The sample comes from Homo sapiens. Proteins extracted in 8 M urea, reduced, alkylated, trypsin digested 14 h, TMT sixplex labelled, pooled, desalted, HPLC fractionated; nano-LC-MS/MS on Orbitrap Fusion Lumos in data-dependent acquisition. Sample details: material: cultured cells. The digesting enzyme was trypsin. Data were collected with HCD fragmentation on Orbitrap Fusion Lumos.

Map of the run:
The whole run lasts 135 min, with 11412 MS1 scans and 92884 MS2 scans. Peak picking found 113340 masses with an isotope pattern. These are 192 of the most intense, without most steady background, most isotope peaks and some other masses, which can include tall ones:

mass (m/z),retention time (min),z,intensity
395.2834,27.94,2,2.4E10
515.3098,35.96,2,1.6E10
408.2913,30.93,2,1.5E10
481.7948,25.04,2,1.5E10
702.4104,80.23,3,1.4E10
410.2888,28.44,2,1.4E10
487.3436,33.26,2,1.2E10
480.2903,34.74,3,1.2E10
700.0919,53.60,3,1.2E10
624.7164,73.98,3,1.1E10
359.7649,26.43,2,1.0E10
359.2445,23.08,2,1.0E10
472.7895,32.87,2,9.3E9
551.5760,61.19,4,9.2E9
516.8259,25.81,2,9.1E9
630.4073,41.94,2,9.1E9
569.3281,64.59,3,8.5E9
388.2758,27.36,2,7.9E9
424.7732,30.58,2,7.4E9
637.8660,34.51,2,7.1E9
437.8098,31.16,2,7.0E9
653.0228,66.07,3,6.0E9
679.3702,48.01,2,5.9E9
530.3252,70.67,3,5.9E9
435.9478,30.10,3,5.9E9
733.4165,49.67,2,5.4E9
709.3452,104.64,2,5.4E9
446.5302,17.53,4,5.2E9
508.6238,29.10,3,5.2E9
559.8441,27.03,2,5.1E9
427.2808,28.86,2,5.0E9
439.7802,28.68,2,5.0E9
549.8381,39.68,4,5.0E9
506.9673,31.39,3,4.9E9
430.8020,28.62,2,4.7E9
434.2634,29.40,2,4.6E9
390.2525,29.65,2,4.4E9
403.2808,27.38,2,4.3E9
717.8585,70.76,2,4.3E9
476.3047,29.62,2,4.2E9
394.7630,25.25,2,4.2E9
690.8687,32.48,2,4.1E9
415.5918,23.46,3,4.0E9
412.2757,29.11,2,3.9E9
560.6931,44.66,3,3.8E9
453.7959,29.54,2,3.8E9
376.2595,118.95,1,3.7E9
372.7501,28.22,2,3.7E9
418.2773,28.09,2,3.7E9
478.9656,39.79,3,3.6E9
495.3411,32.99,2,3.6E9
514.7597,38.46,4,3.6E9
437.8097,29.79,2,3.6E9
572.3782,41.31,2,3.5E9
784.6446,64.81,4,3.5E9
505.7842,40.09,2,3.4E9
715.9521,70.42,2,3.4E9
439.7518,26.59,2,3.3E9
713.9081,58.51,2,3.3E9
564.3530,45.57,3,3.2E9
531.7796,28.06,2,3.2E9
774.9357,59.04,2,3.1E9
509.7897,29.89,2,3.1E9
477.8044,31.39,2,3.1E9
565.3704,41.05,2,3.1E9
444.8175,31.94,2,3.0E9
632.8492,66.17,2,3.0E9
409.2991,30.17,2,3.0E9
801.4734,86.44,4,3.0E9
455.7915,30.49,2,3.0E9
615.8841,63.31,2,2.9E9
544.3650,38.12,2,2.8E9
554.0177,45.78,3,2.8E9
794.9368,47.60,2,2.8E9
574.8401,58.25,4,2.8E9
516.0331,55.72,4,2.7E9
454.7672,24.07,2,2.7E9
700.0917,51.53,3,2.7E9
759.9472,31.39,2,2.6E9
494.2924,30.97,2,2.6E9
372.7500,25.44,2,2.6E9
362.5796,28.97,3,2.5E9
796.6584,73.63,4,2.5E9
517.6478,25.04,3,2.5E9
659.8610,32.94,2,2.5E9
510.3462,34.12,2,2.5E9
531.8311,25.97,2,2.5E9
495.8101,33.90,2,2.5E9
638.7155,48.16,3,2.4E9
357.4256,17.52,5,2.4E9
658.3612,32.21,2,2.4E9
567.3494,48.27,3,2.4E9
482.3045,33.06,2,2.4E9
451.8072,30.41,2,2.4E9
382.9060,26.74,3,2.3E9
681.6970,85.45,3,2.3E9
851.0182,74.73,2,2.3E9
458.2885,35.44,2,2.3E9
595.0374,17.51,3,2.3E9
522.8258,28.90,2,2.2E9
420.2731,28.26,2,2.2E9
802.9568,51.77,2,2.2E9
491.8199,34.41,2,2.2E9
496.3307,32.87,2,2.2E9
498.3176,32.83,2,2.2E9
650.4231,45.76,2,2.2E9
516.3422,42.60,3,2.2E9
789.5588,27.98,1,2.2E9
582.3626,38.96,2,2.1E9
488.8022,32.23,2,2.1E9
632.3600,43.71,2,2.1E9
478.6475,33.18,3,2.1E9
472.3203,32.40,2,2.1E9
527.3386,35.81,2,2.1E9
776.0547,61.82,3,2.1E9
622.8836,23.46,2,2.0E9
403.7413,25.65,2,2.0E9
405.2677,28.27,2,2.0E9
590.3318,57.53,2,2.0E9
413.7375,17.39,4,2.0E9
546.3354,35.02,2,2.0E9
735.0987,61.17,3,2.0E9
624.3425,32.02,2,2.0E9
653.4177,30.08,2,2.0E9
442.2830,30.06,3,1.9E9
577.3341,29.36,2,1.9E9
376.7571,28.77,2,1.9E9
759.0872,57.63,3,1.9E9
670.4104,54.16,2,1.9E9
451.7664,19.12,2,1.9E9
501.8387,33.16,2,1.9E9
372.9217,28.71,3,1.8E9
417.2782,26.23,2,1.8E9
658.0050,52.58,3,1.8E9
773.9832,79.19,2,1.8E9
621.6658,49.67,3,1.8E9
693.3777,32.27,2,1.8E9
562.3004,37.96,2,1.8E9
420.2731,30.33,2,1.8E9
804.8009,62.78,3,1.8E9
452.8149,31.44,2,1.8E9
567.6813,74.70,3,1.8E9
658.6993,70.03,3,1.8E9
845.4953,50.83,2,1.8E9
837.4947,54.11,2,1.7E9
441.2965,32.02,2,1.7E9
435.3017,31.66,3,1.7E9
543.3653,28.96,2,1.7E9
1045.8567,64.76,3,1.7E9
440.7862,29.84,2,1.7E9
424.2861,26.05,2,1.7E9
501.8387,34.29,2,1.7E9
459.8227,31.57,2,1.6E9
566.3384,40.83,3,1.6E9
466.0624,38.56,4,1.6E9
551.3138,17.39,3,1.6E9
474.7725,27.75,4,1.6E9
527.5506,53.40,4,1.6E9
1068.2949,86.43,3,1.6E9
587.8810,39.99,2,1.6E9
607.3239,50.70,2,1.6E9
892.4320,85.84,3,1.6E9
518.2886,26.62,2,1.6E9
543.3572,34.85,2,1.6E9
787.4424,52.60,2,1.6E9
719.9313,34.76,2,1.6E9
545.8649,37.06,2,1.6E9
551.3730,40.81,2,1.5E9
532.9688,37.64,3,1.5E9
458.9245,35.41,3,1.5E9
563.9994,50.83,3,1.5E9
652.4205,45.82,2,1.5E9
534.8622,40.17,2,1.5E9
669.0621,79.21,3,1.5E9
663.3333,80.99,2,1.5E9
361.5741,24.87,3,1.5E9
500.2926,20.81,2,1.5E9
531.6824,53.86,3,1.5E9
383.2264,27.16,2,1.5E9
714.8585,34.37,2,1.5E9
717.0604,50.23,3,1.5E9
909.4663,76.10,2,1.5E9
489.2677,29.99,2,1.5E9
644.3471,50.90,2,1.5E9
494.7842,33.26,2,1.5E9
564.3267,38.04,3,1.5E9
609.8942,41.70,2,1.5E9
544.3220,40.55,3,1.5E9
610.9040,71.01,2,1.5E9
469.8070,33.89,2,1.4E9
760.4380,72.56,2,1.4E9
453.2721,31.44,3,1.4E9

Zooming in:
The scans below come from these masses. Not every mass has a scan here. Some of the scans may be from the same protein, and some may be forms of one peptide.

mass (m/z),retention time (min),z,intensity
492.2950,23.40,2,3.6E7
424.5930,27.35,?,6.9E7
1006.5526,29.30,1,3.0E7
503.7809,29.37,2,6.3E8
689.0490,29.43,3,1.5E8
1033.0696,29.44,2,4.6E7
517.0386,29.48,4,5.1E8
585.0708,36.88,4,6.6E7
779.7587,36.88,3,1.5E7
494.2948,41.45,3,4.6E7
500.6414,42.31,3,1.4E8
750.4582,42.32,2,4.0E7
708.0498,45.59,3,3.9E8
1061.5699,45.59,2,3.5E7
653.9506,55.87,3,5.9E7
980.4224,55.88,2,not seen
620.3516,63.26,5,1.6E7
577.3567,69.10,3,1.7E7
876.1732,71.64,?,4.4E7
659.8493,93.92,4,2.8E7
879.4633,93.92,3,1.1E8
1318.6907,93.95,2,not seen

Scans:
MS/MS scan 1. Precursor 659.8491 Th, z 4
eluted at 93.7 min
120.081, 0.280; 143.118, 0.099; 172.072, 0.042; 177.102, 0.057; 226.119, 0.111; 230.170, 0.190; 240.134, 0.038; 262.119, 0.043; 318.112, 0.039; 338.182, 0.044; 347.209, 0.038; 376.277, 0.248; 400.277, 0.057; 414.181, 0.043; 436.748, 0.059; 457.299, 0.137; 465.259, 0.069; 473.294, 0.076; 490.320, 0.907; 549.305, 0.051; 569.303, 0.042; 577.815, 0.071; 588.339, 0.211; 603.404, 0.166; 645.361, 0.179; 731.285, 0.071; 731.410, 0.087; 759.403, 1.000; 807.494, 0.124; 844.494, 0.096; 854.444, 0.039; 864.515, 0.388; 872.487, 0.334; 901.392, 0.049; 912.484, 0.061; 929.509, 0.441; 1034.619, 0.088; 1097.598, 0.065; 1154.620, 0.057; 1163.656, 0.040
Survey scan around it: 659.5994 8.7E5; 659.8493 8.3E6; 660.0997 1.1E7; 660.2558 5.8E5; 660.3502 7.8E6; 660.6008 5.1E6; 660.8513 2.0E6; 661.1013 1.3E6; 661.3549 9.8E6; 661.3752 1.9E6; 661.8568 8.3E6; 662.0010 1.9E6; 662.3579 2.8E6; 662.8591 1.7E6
Top candidate: [TMT6plex]-GIGMGNIGPAGMGMEGIGFGINK[TMT6plex]
Estimated confidence: 0.99
Other candidates: nothing close
From: Heterogeneous nuclear ribonucleoprotein M (HNRNPM, P52272)
Interpreted peaks: 759.403 = b6+, 490.320 = y2+, 929.509 = b8+, 864.515 = y6+, 872.487 = b7+, 120.081 = immonium F, 376.277 = y1+, 588.339 = b4+, 230.170 = tag ion, 645.361 = b5+, 603.404 = y3+, 457.299 = b3+, 807.494 = y5+, 226.119 = internal GPA, 844.494 = a7+, 1034.619 = y8+, 731.410 = a6+, 473.294 = y2-NH3+, 1097.598 = b10+, 912.484 = b8-NH3+, 1154.620 = b11+, 400.277 = b2+, 262.119 = internal GFG, 414.181 = internal PAGMG, 172.072 = internal GN, 1163.656 = y9+, 854.444 = y15++, 318.112 = internal GME

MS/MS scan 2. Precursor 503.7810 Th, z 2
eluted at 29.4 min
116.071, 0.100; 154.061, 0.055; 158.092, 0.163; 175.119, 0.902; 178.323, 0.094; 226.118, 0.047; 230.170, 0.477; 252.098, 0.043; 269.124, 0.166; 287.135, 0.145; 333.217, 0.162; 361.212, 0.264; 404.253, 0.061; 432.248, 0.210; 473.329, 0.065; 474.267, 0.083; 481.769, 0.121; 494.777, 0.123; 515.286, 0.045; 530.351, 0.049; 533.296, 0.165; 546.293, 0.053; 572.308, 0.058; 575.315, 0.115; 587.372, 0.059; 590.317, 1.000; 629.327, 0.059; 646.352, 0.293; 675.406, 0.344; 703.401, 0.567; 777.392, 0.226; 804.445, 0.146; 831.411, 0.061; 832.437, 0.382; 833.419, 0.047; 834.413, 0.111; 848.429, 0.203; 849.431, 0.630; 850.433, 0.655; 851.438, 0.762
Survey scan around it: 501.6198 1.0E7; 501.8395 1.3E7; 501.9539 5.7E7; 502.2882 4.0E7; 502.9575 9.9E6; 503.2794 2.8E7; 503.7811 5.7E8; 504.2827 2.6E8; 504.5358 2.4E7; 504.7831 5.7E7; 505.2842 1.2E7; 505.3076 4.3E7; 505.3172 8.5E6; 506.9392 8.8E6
Top candidate: [TMT6plex]-MATGLER
Estimated confidence: 0.99
Other candidates: nothing close
From: Heterogeneous nuclear ribonucleoprotein M (HNRNPM, P52272)
Interpreted peaks: 590.317 = b4+, 175.119 = y1+, 703.401 = b5+, 230.170 = tag ion, 832.437 = b6+, 675.406 = a5+, 646.352 = y6+, 361.212 = b1+, 432.248 = b2+, 533.296 = b3+, 158.092 = y1-NH3+, 333.217 = a1+, 804.445 = a6+, 287.135 = y2-NH3+, 494.777 = parent-H2O++, 575.315 = y5+, 474.267 = y4+, 404.253 = a2+, 629.327 = y6-NH3+, 572.308 = b4-H2O+, 515.286 = b3-H2O+

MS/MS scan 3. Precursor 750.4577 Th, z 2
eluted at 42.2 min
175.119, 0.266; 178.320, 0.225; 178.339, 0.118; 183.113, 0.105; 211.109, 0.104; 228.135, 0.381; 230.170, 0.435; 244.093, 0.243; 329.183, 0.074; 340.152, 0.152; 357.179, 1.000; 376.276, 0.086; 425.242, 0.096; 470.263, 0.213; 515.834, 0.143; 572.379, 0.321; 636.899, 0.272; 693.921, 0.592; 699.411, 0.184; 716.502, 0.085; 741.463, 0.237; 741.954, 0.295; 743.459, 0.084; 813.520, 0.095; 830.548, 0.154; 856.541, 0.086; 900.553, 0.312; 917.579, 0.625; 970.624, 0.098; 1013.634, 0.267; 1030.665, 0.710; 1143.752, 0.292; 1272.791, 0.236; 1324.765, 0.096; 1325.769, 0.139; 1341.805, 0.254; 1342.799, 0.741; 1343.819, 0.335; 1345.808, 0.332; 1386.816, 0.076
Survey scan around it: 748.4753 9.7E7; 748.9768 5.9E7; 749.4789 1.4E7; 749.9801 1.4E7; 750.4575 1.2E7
Top candidate: INEILSNALK[TMT6plex]R
Estimated confidence: 0.99
Other candidates: nothing close
From: Heterogeneous nuclear ribonucleoprotein M (HNRNPM, P52272)
Interpreted peaks: 357.179 = b3+, 1030.665 = y7+, 917.579 = y6+, 693.921 = y10++, 230.170 = tag ion, 228.135 = b2+, 572.379 = y8++, 900.553 = y6-NH3+, 741.954 = parent-NH3++, 1143.752 = y8+, 636.899 = y9++, 1013.634 = y7-NH3+, 175.119 = y1+, 244.093 = internal NE, 741.463 = parent-H2O++, 1272.791 = y9+, 470.263 = b4+, 830.548 = y5+, 340.152 = b3-NH3+, 515.834 = y7++, 211.109 = b2-NH3+, 813.520 = y5-NH3+, 716.502 = y4+, 329.183 = a3+

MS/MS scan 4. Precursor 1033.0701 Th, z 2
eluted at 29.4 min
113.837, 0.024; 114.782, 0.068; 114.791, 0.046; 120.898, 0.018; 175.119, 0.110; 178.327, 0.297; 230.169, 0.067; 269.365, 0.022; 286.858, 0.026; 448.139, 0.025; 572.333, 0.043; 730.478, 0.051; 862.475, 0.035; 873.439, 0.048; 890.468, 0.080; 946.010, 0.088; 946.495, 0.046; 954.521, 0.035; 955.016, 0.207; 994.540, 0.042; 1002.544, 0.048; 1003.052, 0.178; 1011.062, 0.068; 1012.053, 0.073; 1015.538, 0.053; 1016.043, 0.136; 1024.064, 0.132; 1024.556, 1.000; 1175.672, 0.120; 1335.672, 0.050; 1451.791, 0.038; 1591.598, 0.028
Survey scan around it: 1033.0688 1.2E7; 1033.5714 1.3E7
Top candidate: [TMT6plex]-GGNRFEPYANPTK[TMT6plex]R
Estimated confidence: 0.90
Other candidates: nothing close
From: Heterogeneous nuclear ribonucleoprotein M (HNRNPM, P52272)
Interpreted peaks: 1024.556 = parent-NH3++, 1024.064 = parent-H2O++, 1175.672 = y8+, 175.119 = y1+, 946.010 = b13++, 890.468 = b6+, 230.169 = tag ion, 730.478 = y4+, 1335.672 = b10+, 873.439 = b6-NH3+, 1451.791 = y10+, 862.475 = a6+

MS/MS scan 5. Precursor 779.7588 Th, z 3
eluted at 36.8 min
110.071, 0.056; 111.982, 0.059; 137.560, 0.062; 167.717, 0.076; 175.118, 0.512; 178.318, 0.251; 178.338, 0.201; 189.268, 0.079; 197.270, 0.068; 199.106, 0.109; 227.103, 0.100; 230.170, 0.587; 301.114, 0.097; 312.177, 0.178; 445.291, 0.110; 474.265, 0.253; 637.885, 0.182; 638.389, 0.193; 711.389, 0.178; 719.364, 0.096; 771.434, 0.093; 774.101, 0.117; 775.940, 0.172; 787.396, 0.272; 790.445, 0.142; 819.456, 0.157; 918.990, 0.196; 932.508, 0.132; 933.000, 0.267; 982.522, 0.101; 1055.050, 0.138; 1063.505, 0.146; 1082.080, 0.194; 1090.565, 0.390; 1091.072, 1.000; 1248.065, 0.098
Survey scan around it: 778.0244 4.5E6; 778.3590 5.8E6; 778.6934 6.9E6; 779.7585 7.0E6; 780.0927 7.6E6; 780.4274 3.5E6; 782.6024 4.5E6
Top candidate: SK[TMT6plex]GC[Carbamidomethyl]GVVK[TMT6plex]FESPEVAER
Estimated confidence: 0.90
Other candidates: nothing close
From: Heterogeneous nuclear ribonucleoprotein M (HNRNPM, P52272)
Interpreted peaks: 230.170 = tag ion, 175.118 = y1+, 787.396 = y7+, 474.265 = y4+, 1082.080 = b16++, 638.389 = b8++ isotope, 637.885 = b8++, 775.940 = b10++, 819.456 = b11++, 1063.505 = y9+, 932.508 = b13++, 445.291 = b2+, 719.364 = b5+

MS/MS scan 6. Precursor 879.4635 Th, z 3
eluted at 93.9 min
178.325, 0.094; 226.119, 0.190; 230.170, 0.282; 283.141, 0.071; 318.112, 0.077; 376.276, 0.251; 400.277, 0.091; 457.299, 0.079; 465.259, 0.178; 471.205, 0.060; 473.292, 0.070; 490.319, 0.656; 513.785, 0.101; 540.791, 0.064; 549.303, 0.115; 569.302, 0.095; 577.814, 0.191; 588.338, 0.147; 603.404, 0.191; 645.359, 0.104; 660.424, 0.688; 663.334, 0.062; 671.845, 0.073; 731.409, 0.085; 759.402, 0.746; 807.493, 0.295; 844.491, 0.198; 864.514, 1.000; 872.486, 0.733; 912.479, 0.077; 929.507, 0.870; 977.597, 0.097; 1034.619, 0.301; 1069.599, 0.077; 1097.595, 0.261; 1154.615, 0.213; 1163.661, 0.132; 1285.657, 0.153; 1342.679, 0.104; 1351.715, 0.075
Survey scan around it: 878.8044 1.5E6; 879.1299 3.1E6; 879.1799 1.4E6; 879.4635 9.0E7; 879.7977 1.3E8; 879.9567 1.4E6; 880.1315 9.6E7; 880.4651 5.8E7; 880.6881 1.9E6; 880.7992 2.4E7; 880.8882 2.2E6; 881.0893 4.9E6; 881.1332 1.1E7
The same neutral mass as scan 1, in a different charge state and at about the same time. The peaks in common include that scan's b11+, y1+, y2+, y3+, y5+, y6+, y8+ and y9+.
Top candidate: [TMT6plex]-GIGMGNIGPAGMGMEGIGFGINK[TMT6plex]
Estimated confidence: 0.99
Other candidates: nothing close
From: Heterogeneous nuclear ribonucleoprotein M (HNRNPM, P52272)
Interpreted peaks: 864.514 = y6+, 929.507 = b8+, 759.402 = b6+, 872.486 = b7+, 660.424 = y4+, 490.319 = y2+, 1034.619 = y8+, 807.493 = y5+, 230.170 = tag ion, 1097.595 = b10+, 376.276 = y1+, 1154.615 = b11+, 844.491 = a7+, 603.404 = y3+, 226.119 = internal GPA, 1285.657 = b12+, 588.338 = b4+, 1163.661 = y9+, 1342.679 = b13+, 645.359 = b5+, 977.597 = y7+, 400.277 = b2+, 731.409 = a6+, 457.299 = b3+, 318.112 = internal GME, 1069.599 = a10+, 912.479 = b8-NH3+, 1351.715 = y11+, 283.141 = internal GPAG, 473.292 = y2-NH3+

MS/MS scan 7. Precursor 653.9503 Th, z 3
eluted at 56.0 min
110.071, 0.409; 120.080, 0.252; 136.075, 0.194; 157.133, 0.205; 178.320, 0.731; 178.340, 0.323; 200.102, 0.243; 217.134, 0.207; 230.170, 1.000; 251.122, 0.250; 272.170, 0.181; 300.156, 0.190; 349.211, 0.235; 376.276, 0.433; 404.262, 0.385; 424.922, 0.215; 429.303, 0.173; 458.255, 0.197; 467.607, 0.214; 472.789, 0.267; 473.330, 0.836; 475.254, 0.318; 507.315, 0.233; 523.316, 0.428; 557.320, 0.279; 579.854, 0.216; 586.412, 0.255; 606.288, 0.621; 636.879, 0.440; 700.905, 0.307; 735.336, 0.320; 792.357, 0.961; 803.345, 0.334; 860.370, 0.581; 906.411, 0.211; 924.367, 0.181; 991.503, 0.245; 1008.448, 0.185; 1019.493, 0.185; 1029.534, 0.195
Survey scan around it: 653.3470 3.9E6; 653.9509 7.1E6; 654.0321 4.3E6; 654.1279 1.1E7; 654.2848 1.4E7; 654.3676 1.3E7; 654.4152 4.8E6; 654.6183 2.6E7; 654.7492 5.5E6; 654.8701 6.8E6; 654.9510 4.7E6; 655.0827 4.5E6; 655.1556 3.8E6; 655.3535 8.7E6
Top candidate: [TMT6plex]-MGGMEGPFGGGMENM[Oxidation]GR
Estimated confidence: 0.55
Other candidates: [TMT6plex]-MGGMEGPFGGGM[Oxidation]ENMGR [0.30]
From: Heterogeneous nuclear ribonucleoprotein M (HNRNPM, P52272)
Interpreted peaks (best match): 230.170 = tag ion, 792.357 = b6+, 606.288 = b4+, 860.370 = y9-CH4SO+, 803.345 = y8-CH4SO+, 735.336 = b5+, 475.254 = b3+, 120.080 = immonium F, 924.367 = y9+

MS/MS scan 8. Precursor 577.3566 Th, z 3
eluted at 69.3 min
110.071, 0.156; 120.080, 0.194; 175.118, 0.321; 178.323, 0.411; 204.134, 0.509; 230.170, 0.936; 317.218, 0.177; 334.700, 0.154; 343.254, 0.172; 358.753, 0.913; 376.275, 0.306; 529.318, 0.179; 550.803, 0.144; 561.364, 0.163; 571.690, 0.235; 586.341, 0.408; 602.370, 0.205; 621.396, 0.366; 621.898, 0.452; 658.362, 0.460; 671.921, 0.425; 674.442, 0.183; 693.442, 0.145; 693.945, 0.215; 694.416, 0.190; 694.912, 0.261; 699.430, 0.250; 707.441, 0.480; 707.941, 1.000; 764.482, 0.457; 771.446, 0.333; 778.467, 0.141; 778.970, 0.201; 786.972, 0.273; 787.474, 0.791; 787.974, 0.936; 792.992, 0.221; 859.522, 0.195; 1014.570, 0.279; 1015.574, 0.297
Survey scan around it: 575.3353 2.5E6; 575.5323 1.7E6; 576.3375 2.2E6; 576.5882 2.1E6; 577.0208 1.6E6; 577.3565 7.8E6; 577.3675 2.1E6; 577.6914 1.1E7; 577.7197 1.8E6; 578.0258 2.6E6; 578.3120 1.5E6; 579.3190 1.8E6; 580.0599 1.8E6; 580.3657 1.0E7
Top candidate: [TMT6plex]-INEILSN[Deamidated]ALK[TMT6plex]R
Estimated confidence: 0.95
Other candidates: nothing close
From: Heterogeneous nuclear ribonucleoprotein M (HNRNPM, P52272)
Interpreted peaks: 230.170 = tag ion, 358.753 = y4++, 586.341 = b3+, 175.118 = y1+, 1015.574 = b7+ isotope, 1014.570 = b7+, 694.912 = y10++ isotope, 699.430 = b4+, 571.690 = parent-NH3+++, 778.970 = b10++ isotope, 694.416 = y10++, 343.254 = b1+, 778.467 = b10++

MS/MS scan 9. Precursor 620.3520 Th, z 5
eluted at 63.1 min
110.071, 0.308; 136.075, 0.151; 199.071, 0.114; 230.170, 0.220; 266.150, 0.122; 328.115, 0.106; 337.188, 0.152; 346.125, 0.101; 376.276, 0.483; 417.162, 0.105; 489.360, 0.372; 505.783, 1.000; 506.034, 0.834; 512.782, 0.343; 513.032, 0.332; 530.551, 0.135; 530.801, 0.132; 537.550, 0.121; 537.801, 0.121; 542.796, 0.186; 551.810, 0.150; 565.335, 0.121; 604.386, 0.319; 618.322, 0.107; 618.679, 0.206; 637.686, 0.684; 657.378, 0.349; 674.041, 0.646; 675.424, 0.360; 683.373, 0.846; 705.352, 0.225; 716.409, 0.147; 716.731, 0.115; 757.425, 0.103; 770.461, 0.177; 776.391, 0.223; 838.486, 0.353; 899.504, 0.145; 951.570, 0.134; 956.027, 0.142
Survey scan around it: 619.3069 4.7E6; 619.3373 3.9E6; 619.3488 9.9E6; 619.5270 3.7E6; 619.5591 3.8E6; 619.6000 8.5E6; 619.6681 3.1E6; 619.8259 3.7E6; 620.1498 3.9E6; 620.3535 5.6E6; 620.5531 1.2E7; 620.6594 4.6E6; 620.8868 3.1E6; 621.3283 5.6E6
Top candidate: [TMT6plex]-MLK[TMT6plex]DK[TMT6plex]FNEC[Carbamidomethyl]GHVLYADIK[TMT6plex]
Estimated confidence: 0.99
Other candidates: nothing close
From: Heterogeneous nuclear ribonucleoprotein M (HNRNPM, P52272)
Interpreted peaks: 683.373 = b11+++, 637.686 = b10+++, 376.276 = y1+, 489.360 = y2+, 675.424 = y4+, 838.486 = y5+, 604.386 = y3+, 110.071 = immonium H, 230.170 = tag ion, 618.679 = b9+++, 136.075 = immonium Y, 956.027 = b10++, 951.570 = y6+, 565.335 = b8+++

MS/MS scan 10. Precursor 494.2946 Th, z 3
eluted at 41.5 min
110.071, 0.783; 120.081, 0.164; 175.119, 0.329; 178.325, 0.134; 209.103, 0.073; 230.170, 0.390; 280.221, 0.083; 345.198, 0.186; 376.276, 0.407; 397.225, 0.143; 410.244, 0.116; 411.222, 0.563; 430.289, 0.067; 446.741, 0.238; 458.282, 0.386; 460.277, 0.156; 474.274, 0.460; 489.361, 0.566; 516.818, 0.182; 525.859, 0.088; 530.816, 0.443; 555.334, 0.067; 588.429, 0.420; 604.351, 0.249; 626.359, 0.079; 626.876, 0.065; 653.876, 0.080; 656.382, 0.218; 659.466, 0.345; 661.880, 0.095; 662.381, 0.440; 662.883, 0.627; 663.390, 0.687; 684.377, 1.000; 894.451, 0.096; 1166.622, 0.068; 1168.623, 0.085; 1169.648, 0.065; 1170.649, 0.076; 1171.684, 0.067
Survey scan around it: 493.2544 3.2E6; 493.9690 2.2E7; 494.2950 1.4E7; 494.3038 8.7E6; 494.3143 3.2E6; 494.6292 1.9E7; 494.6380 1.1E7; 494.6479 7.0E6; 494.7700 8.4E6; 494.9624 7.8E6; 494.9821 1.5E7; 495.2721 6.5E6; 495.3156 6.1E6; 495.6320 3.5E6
Top candidate: [TMT6plex]-K[TMT6plex]AC[Carbamidomethyl]Q[Deamidated]IFVR
Estimated confidence: 0.98
Other candidates: nothing close
From: Heterogeneous nuclear ribonucleoprotein M (HNRNPM, P52272)
Interpreted peaks: 663.390 = y5+, 474.274 = b4++, 530.816 = b5++, 230.170 = tag ion, 175.119 = y1+, 604.351 = b6++, 120.081 = immonium F, 894.451 = y7+

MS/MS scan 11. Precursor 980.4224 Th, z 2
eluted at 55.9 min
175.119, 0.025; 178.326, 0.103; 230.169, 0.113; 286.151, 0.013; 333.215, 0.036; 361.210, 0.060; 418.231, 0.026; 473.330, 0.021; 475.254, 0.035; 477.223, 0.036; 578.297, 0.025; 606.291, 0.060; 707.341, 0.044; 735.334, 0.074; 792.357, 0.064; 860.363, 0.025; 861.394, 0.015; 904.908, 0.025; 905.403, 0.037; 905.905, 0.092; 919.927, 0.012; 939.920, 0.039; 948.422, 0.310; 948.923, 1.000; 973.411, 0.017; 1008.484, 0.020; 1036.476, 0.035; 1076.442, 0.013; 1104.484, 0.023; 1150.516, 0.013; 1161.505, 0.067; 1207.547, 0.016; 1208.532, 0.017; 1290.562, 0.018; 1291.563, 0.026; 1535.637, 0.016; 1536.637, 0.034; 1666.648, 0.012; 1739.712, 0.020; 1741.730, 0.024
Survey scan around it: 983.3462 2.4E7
Top candidate: [TMT6plex]-MGGMEGPFGGGM[Oxidation]ENMGR
Estimated confidence: 0.95
Other candidates: [TMT6plex]-MGGMEGPFGGGMENM[Oxidation]GR [0.05]
From: Heterogeneous nuclear ribonucleoprotein M (HNRNPM, P52272)
Interpreted peaks (best match): 948.422 = parent-CH4SO++, 230.169 = tag ion, 735.334 = b5+, 1161.505 = y12-CH4SO+, 792.357 = b6+, 361.210 = b1+, 606.291 = b4+, 707.341 = a5+, 477.223 = y4+, 333.215 = a1+, 475.254 = b3+, 1036.476 = b8+, 418.231 = b2+, 860.363 = y9-CH4SO+, 578.297 = a4+, 175.119 = y1+, 1104.484 = y11-CH4SO+, 1008.484 = a8+, 1535.637 = y16-CH4SO+, 1207.547 = b11+, 1150.516 = b10+

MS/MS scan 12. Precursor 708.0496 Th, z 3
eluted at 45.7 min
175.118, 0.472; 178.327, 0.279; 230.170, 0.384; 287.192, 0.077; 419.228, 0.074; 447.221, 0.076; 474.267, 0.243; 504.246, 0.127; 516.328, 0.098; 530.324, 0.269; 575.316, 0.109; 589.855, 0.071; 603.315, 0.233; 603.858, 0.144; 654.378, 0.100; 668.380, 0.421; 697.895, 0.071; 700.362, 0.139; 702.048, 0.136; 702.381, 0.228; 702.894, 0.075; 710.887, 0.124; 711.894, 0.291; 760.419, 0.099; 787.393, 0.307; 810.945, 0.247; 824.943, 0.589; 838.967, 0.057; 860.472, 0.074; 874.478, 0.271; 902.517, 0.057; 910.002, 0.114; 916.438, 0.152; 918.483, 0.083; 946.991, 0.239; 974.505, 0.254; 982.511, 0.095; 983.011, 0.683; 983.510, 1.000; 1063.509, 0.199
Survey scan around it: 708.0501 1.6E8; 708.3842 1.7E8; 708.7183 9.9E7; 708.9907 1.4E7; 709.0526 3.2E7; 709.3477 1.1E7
Against scan 5, this peptide measures about 215.13 Da lighter. Shared peaks include that scan's y1+, y4+, y7+ and y9+. Shifted by that mass, divided by the ion's charge: scan 5's b5+ to 504.246 (b3+ here), b8++ to 530.324 (b6++ here), b10++ to 668.380 (b8++ here), b11++ to 711.894 (b9++ here), b13++ to 824.943 (b11++ here).
Top candidate: [TMT6plex]-GC[Carbamidomethyl]GVVK[TMT6plex]FESPEVAER
Estimated confidence: 0.99
Other candidates: nothing close
From: Heterogeneous nuclear ribonucleoprotein M (HNRNPM, P52272)
Interpreted peaks: 824.943 = b11++, 175.118 = y1+, 668.380 = b8++, 230.170 = tag ion, 787.393 = y7+, 711.894 = b9++, 874.478 = b12++, 530.324 = b6++, 974.505 = b14++, 474.267 = y4+, 603.315 = b4+, 702.381 = b5+, 1063.509 = y9+, 916.438 = y8+, 603.858 = b7++, 700.362 = y6+, 702.048 = parent-H2O+++, 504.246 = b3+, 710.887 = y10++, 910.002 = b13++, 575.316 = a4+, 760.419 = b10++, 918.483 = y14++, 287.192 = b1+, 447.221 = b2+, 702.894 = b9-H2O++, 419.228 = a2+

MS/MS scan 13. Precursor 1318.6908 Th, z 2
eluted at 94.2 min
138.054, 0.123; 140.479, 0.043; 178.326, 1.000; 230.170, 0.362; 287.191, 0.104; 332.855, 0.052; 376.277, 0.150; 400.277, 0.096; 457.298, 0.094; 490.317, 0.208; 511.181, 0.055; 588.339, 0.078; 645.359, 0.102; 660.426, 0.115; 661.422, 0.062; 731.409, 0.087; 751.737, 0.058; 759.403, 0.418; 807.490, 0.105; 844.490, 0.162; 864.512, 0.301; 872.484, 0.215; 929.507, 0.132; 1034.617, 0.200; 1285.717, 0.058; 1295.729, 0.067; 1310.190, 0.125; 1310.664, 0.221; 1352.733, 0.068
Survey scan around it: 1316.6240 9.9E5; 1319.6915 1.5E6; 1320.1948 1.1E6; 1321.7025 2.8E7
The same neutral mass as scan 1, in a different charge state and at about the same time. The peaks in common include that scan's b6+, b7+, b8+, y1+, y2+, y5+, y6+ and y8+.
Top candidate: [TMT6plex]-GIGMGNIGPAGMGMEGIGFGINK[TMT6plex]
Estimated confidence: 0.99
Other candidates: nothing close
From: Heterogeneous nuclear ribonucleoprotein M (HNRNPM, P52272)
Interpreted peaks: 759.403 = b6+, 230.170 = tag ion, 864.512 = y6+, 872.484 = b7+, 490.317 = y2+, 1034.617 = y8+, 844.490 = a7+, 376.277 = y1+, 929.507 = b8+, 1310.190 = parent-NH3++, 660.426 = y4+, 807.490 = y5+, 287.191 = b1+, 645.359 = b5+, 400.277 = b2+, 457.298 = b3+, 731.409 = a6+, 588.339 = b4+

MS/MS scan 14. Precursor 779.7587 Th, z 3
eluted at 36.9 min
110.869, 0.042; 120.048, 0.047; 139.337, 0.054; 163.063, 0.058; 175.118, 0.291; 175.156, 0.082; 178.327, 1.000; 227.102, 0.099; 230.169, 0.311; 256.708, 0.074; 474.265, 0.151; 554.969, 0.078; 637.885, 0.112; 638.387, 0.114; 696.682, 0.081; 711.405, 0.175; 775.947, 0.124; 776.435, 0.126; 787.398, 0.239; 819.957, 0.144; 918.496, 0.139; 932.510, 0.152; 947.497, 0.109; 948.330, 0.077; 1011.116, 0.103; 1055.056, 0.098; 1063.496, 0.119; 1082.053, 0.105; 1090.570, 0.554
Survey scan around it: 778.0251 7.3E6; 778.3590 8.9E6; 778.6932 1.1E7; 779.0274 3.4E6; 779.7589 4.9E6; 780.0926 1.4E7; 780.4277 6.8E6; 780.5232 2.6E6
The same precursor as scan 5 and at about the same time. Shared peaks include scan 5's b8++, b10++, b13++, y1+, y4+, y7+ and y9+.
Top candidate: SK[TMT6plex]GC[Carbamidomethyl]GVVK[TMT6plex]FESPEVAER
Estimated confidence: 0.80
Other candidates: nothing close
From: Heterogeneous nuclear ribonucleoprotein M (HNRNPM, P52272), if the peptide is right
Interpreted peaks: 230.169 = tag ion, 175.118 = y1+, 787.398 = y7+, 932.510 = b13++, 474.265 = y4+, 918.496 = y14++, 775.947 = b10++, 1063.496 = y9+, 638.387 = b8++ isotope, 637.885 = b8++

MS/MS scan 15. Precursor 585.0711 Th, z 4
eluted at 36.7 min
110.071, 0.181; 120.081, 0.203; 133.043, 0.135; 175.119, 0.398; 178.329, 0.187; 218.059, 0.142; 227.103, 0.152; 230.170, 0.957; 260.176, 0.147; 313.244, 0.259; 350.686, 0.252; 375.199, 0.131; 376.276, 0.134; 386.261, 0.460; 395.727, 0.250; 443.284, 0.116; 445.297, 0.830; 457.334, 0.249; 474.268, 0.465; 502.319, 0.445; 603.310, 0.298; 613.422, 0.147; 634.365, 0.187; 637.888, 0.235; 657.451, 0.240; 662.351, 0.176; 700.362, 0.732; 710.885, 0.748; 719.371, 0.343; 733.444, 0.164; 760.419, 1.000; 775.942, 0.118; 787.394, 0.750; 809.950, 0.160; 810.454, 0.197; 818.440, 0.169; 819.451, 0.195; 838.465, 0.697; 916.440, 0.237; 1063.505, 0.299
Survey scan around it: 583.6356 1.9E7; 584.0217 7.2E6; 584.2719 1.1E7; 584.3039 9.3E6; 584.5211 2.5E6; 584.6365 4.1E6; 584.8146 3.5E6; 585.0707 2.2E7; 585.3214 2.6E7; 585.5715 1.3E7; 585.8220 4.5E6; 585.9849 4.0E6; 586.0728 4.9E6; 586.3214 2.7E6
The same neutral mass as scan 5, at another charge and at about the same time. Shared peaks include that scan's b5+, b8++, b10++, b11++, y1+, y4+, y7+ and y9+.
Top candidate: SK[TMT6plex]GC[Carbamidomethyl]GVVK[TMT6plex]FESPEVAER
Estimated confidence: 0.99
Other candidates: nothing close
From: Heterogeneous nuclear ribonucleoprotein M (HNRNPM, P52272)
Interpreted peaks: 760.419 = y11++, 230.170 = tag ion, 445.297 = b2+, 787.394 = y7+, 710.885 = y10++, 700.362 = y6+, 838.465 = y13++, 474.268 = y4+, 502.319 = b3+, 175.119 = y1+, 719.371 = b5+, 1063.505 = y9+, 603.310 = y5+, 350.686 = y6++, 457.334 = internal VK[TMT6plex], 916.440 = y8+, 637.888 = b8++, 120.081 = immonium F, 810.454 = b11-H2O++, 819.451 = b11++, 662.351 = b4+, 818.440 = b6+, 733.444 = internal VK[TMT6plex]FE, 809.950 = y12++, 227.103 = internal PE, 613.422 = internal GVVK[TMT6plex], 218.059 = internal GC[Carbamidomethyl], 133.043 = immonium C(cam), 375.199 = y3+, 775.942 = b10++

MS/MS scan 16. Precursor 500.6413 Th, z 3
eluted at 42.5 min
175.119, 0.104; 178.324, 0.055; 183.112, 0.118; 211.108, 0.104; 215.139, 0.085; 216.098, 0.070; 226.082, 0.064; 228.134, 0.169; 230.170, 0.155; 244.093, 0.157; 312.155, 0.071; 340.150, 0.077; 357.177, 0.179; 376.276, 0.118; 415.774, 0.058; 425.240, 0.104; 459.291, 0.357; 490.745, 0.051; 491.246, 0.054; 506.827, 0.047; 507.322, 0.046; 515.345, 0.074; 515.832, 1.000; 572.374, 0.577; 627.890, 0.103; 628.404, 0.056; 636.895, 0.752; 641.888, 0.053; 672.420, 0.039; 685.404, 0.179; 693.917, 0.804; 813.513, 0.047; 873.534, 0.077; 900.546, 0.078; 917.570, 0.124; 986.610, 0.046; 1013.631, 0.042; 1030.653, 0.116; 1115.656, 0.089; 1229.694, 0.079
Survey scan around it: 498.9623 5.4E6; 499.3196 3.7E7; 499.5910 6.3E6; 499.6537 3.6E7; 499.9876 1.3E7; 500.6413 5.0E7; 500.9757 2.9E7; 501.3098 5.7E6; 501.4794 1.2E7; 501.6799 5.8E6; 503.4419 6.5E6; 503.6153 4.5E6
The same neutral mass as scan 3, in a different charge state and at about the same time. Recurring here: that scan's b3+, y1+, y6+, y7+, y7++, y8++, y9++ and y10++.
Top candidate: INEILSNALK[TMT6plex]R
Estimated confidence: 0.99
Other candidates: nothing close
From: Heterogeneous nuclear ribonucleoprotein M (HNRNPM, P52272)
Interpreted peaks: 515.832 = y7++, 693.917 = y10++, 636.895 = y9++, 572.374 = y8++, 459.291 = y6++, 685.404 = y10-NH3++, 357.177 = b3+, 228.134 = b2+, 244.093 = internal NE, 230.170 = tag ion, 917.570 = y6+, 1030.653 = y7+, 211.108 = b2-NH3+, 175.119 = y1+, 627.890 = y9-H2O++, 900.546 = y6-NH3+, 340.150 = b3-NH3+, 515.345 = y2-NH3+, 216.098 = internal NE-CO, 226.082 = internal NE-H2O, 415.774 = y5++, 506.827 = y7-H2O++, 813.513 = y5-NH3+, 507.322 = y7-NH3++, 1013.631 = y7-NH3+

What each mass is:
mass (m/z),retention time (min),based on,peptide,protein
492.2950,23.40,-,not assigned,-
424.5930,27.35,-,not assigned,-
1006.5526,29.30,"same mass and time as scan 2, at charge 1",[TMT6plex]-MATGLER,HNRNPM
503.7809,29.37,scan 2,[TMT6plex]-MATGLER,HNRNPM
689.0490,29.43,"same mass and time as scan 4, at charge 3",[TMT6plex]-GGNRFEPYANPTK[TMT6plex]R,HNRNPM
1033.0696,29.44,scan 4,[TMT6plex]-GGNRFEPYANPTK[TMT6plex]R,HNRNPM
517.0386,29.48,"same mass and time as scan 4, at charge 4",[TMT6plex]-GGNRFEPYANPTK[TMT6plex]R,HNRNPM
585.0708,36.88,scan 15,SK[TMT6plex]GC[Carbamidomethyl]GVVK[TMT6plex]FESPEVAER,HNRNPM
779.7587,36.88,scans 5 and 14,SK[TMT6plex]GC[Carbamidomethyl]GVVK[TMT6plex]FESPEVAER,HNRNPM
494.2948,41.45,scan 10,[TMT6plex]-K[TMT6plex]AC[Carbamidomethyl]Q[Deamidated]IFVR,HNRNPM
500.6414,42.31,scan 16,INEILSNALK[TMT6plex]R,HNRNPM
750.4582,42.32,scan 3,INEILSNALK[TMT6plex]R,HNRNPM
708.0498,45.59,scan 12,[TMT6plex]-GC[Carbamidomethyl]GVVK[TMT6plex]FESPEVAER,HNRNPM
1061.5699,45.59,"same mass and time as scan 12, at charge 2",[TMT6plex]-GC[Carbamidomethyl]GVVK[TMT6plex]FESPEVAER,HNRNPM
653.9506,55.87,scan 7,[TMT6plex]-MGGMEGPFGGGMENM[Oxidation]GR (site uncertain),HNRNPM
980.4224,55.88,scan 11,[TMT6plex]-MGGMEGPFGGGM[Oxidation]ENMGR (site uncertain),HNRNPM
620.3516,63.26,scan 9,[TMT6plex]-MLK[TMT6plex]DK[TMT6plex]FNEC[Carbamidomethyl]GHVLYADIK[TMT6plex],HNRNPM
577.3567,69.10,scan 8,[TMT6plex]-INEILSN[Deamidated]ALK[TMT6plex]R,HNRNPM
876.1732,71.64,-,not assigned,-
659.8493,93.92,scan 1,[TMT6plex]-GIGMGNIGPAGMGMEGIGFGINK[TMT6plex],HNRNPM
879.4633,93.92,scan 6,[TMT6plex]-GIGMGNIGPAGMGMEGIGFGINK[TMT6plex],HNRNPM
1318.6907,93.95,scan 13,[TMT6plex]-GIGMGNIGPAGMGMEGIGFGINK[TMT6plex],HNRNPM

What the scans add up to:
- Scans 1, 2, 3, 4, 5, 6, 7, 8, 9, 10, 11, 12, 13, 15 and 16: 9 peptides of Heterogeneous nuclear ribonucleoprotein M (HNRNPM, P52272). These scans cover residues 57-70, 323-362, 372-382, 551-557, 651-658, 668-685 and 691-707 of its 730 residues. Scan 14 may belong here too.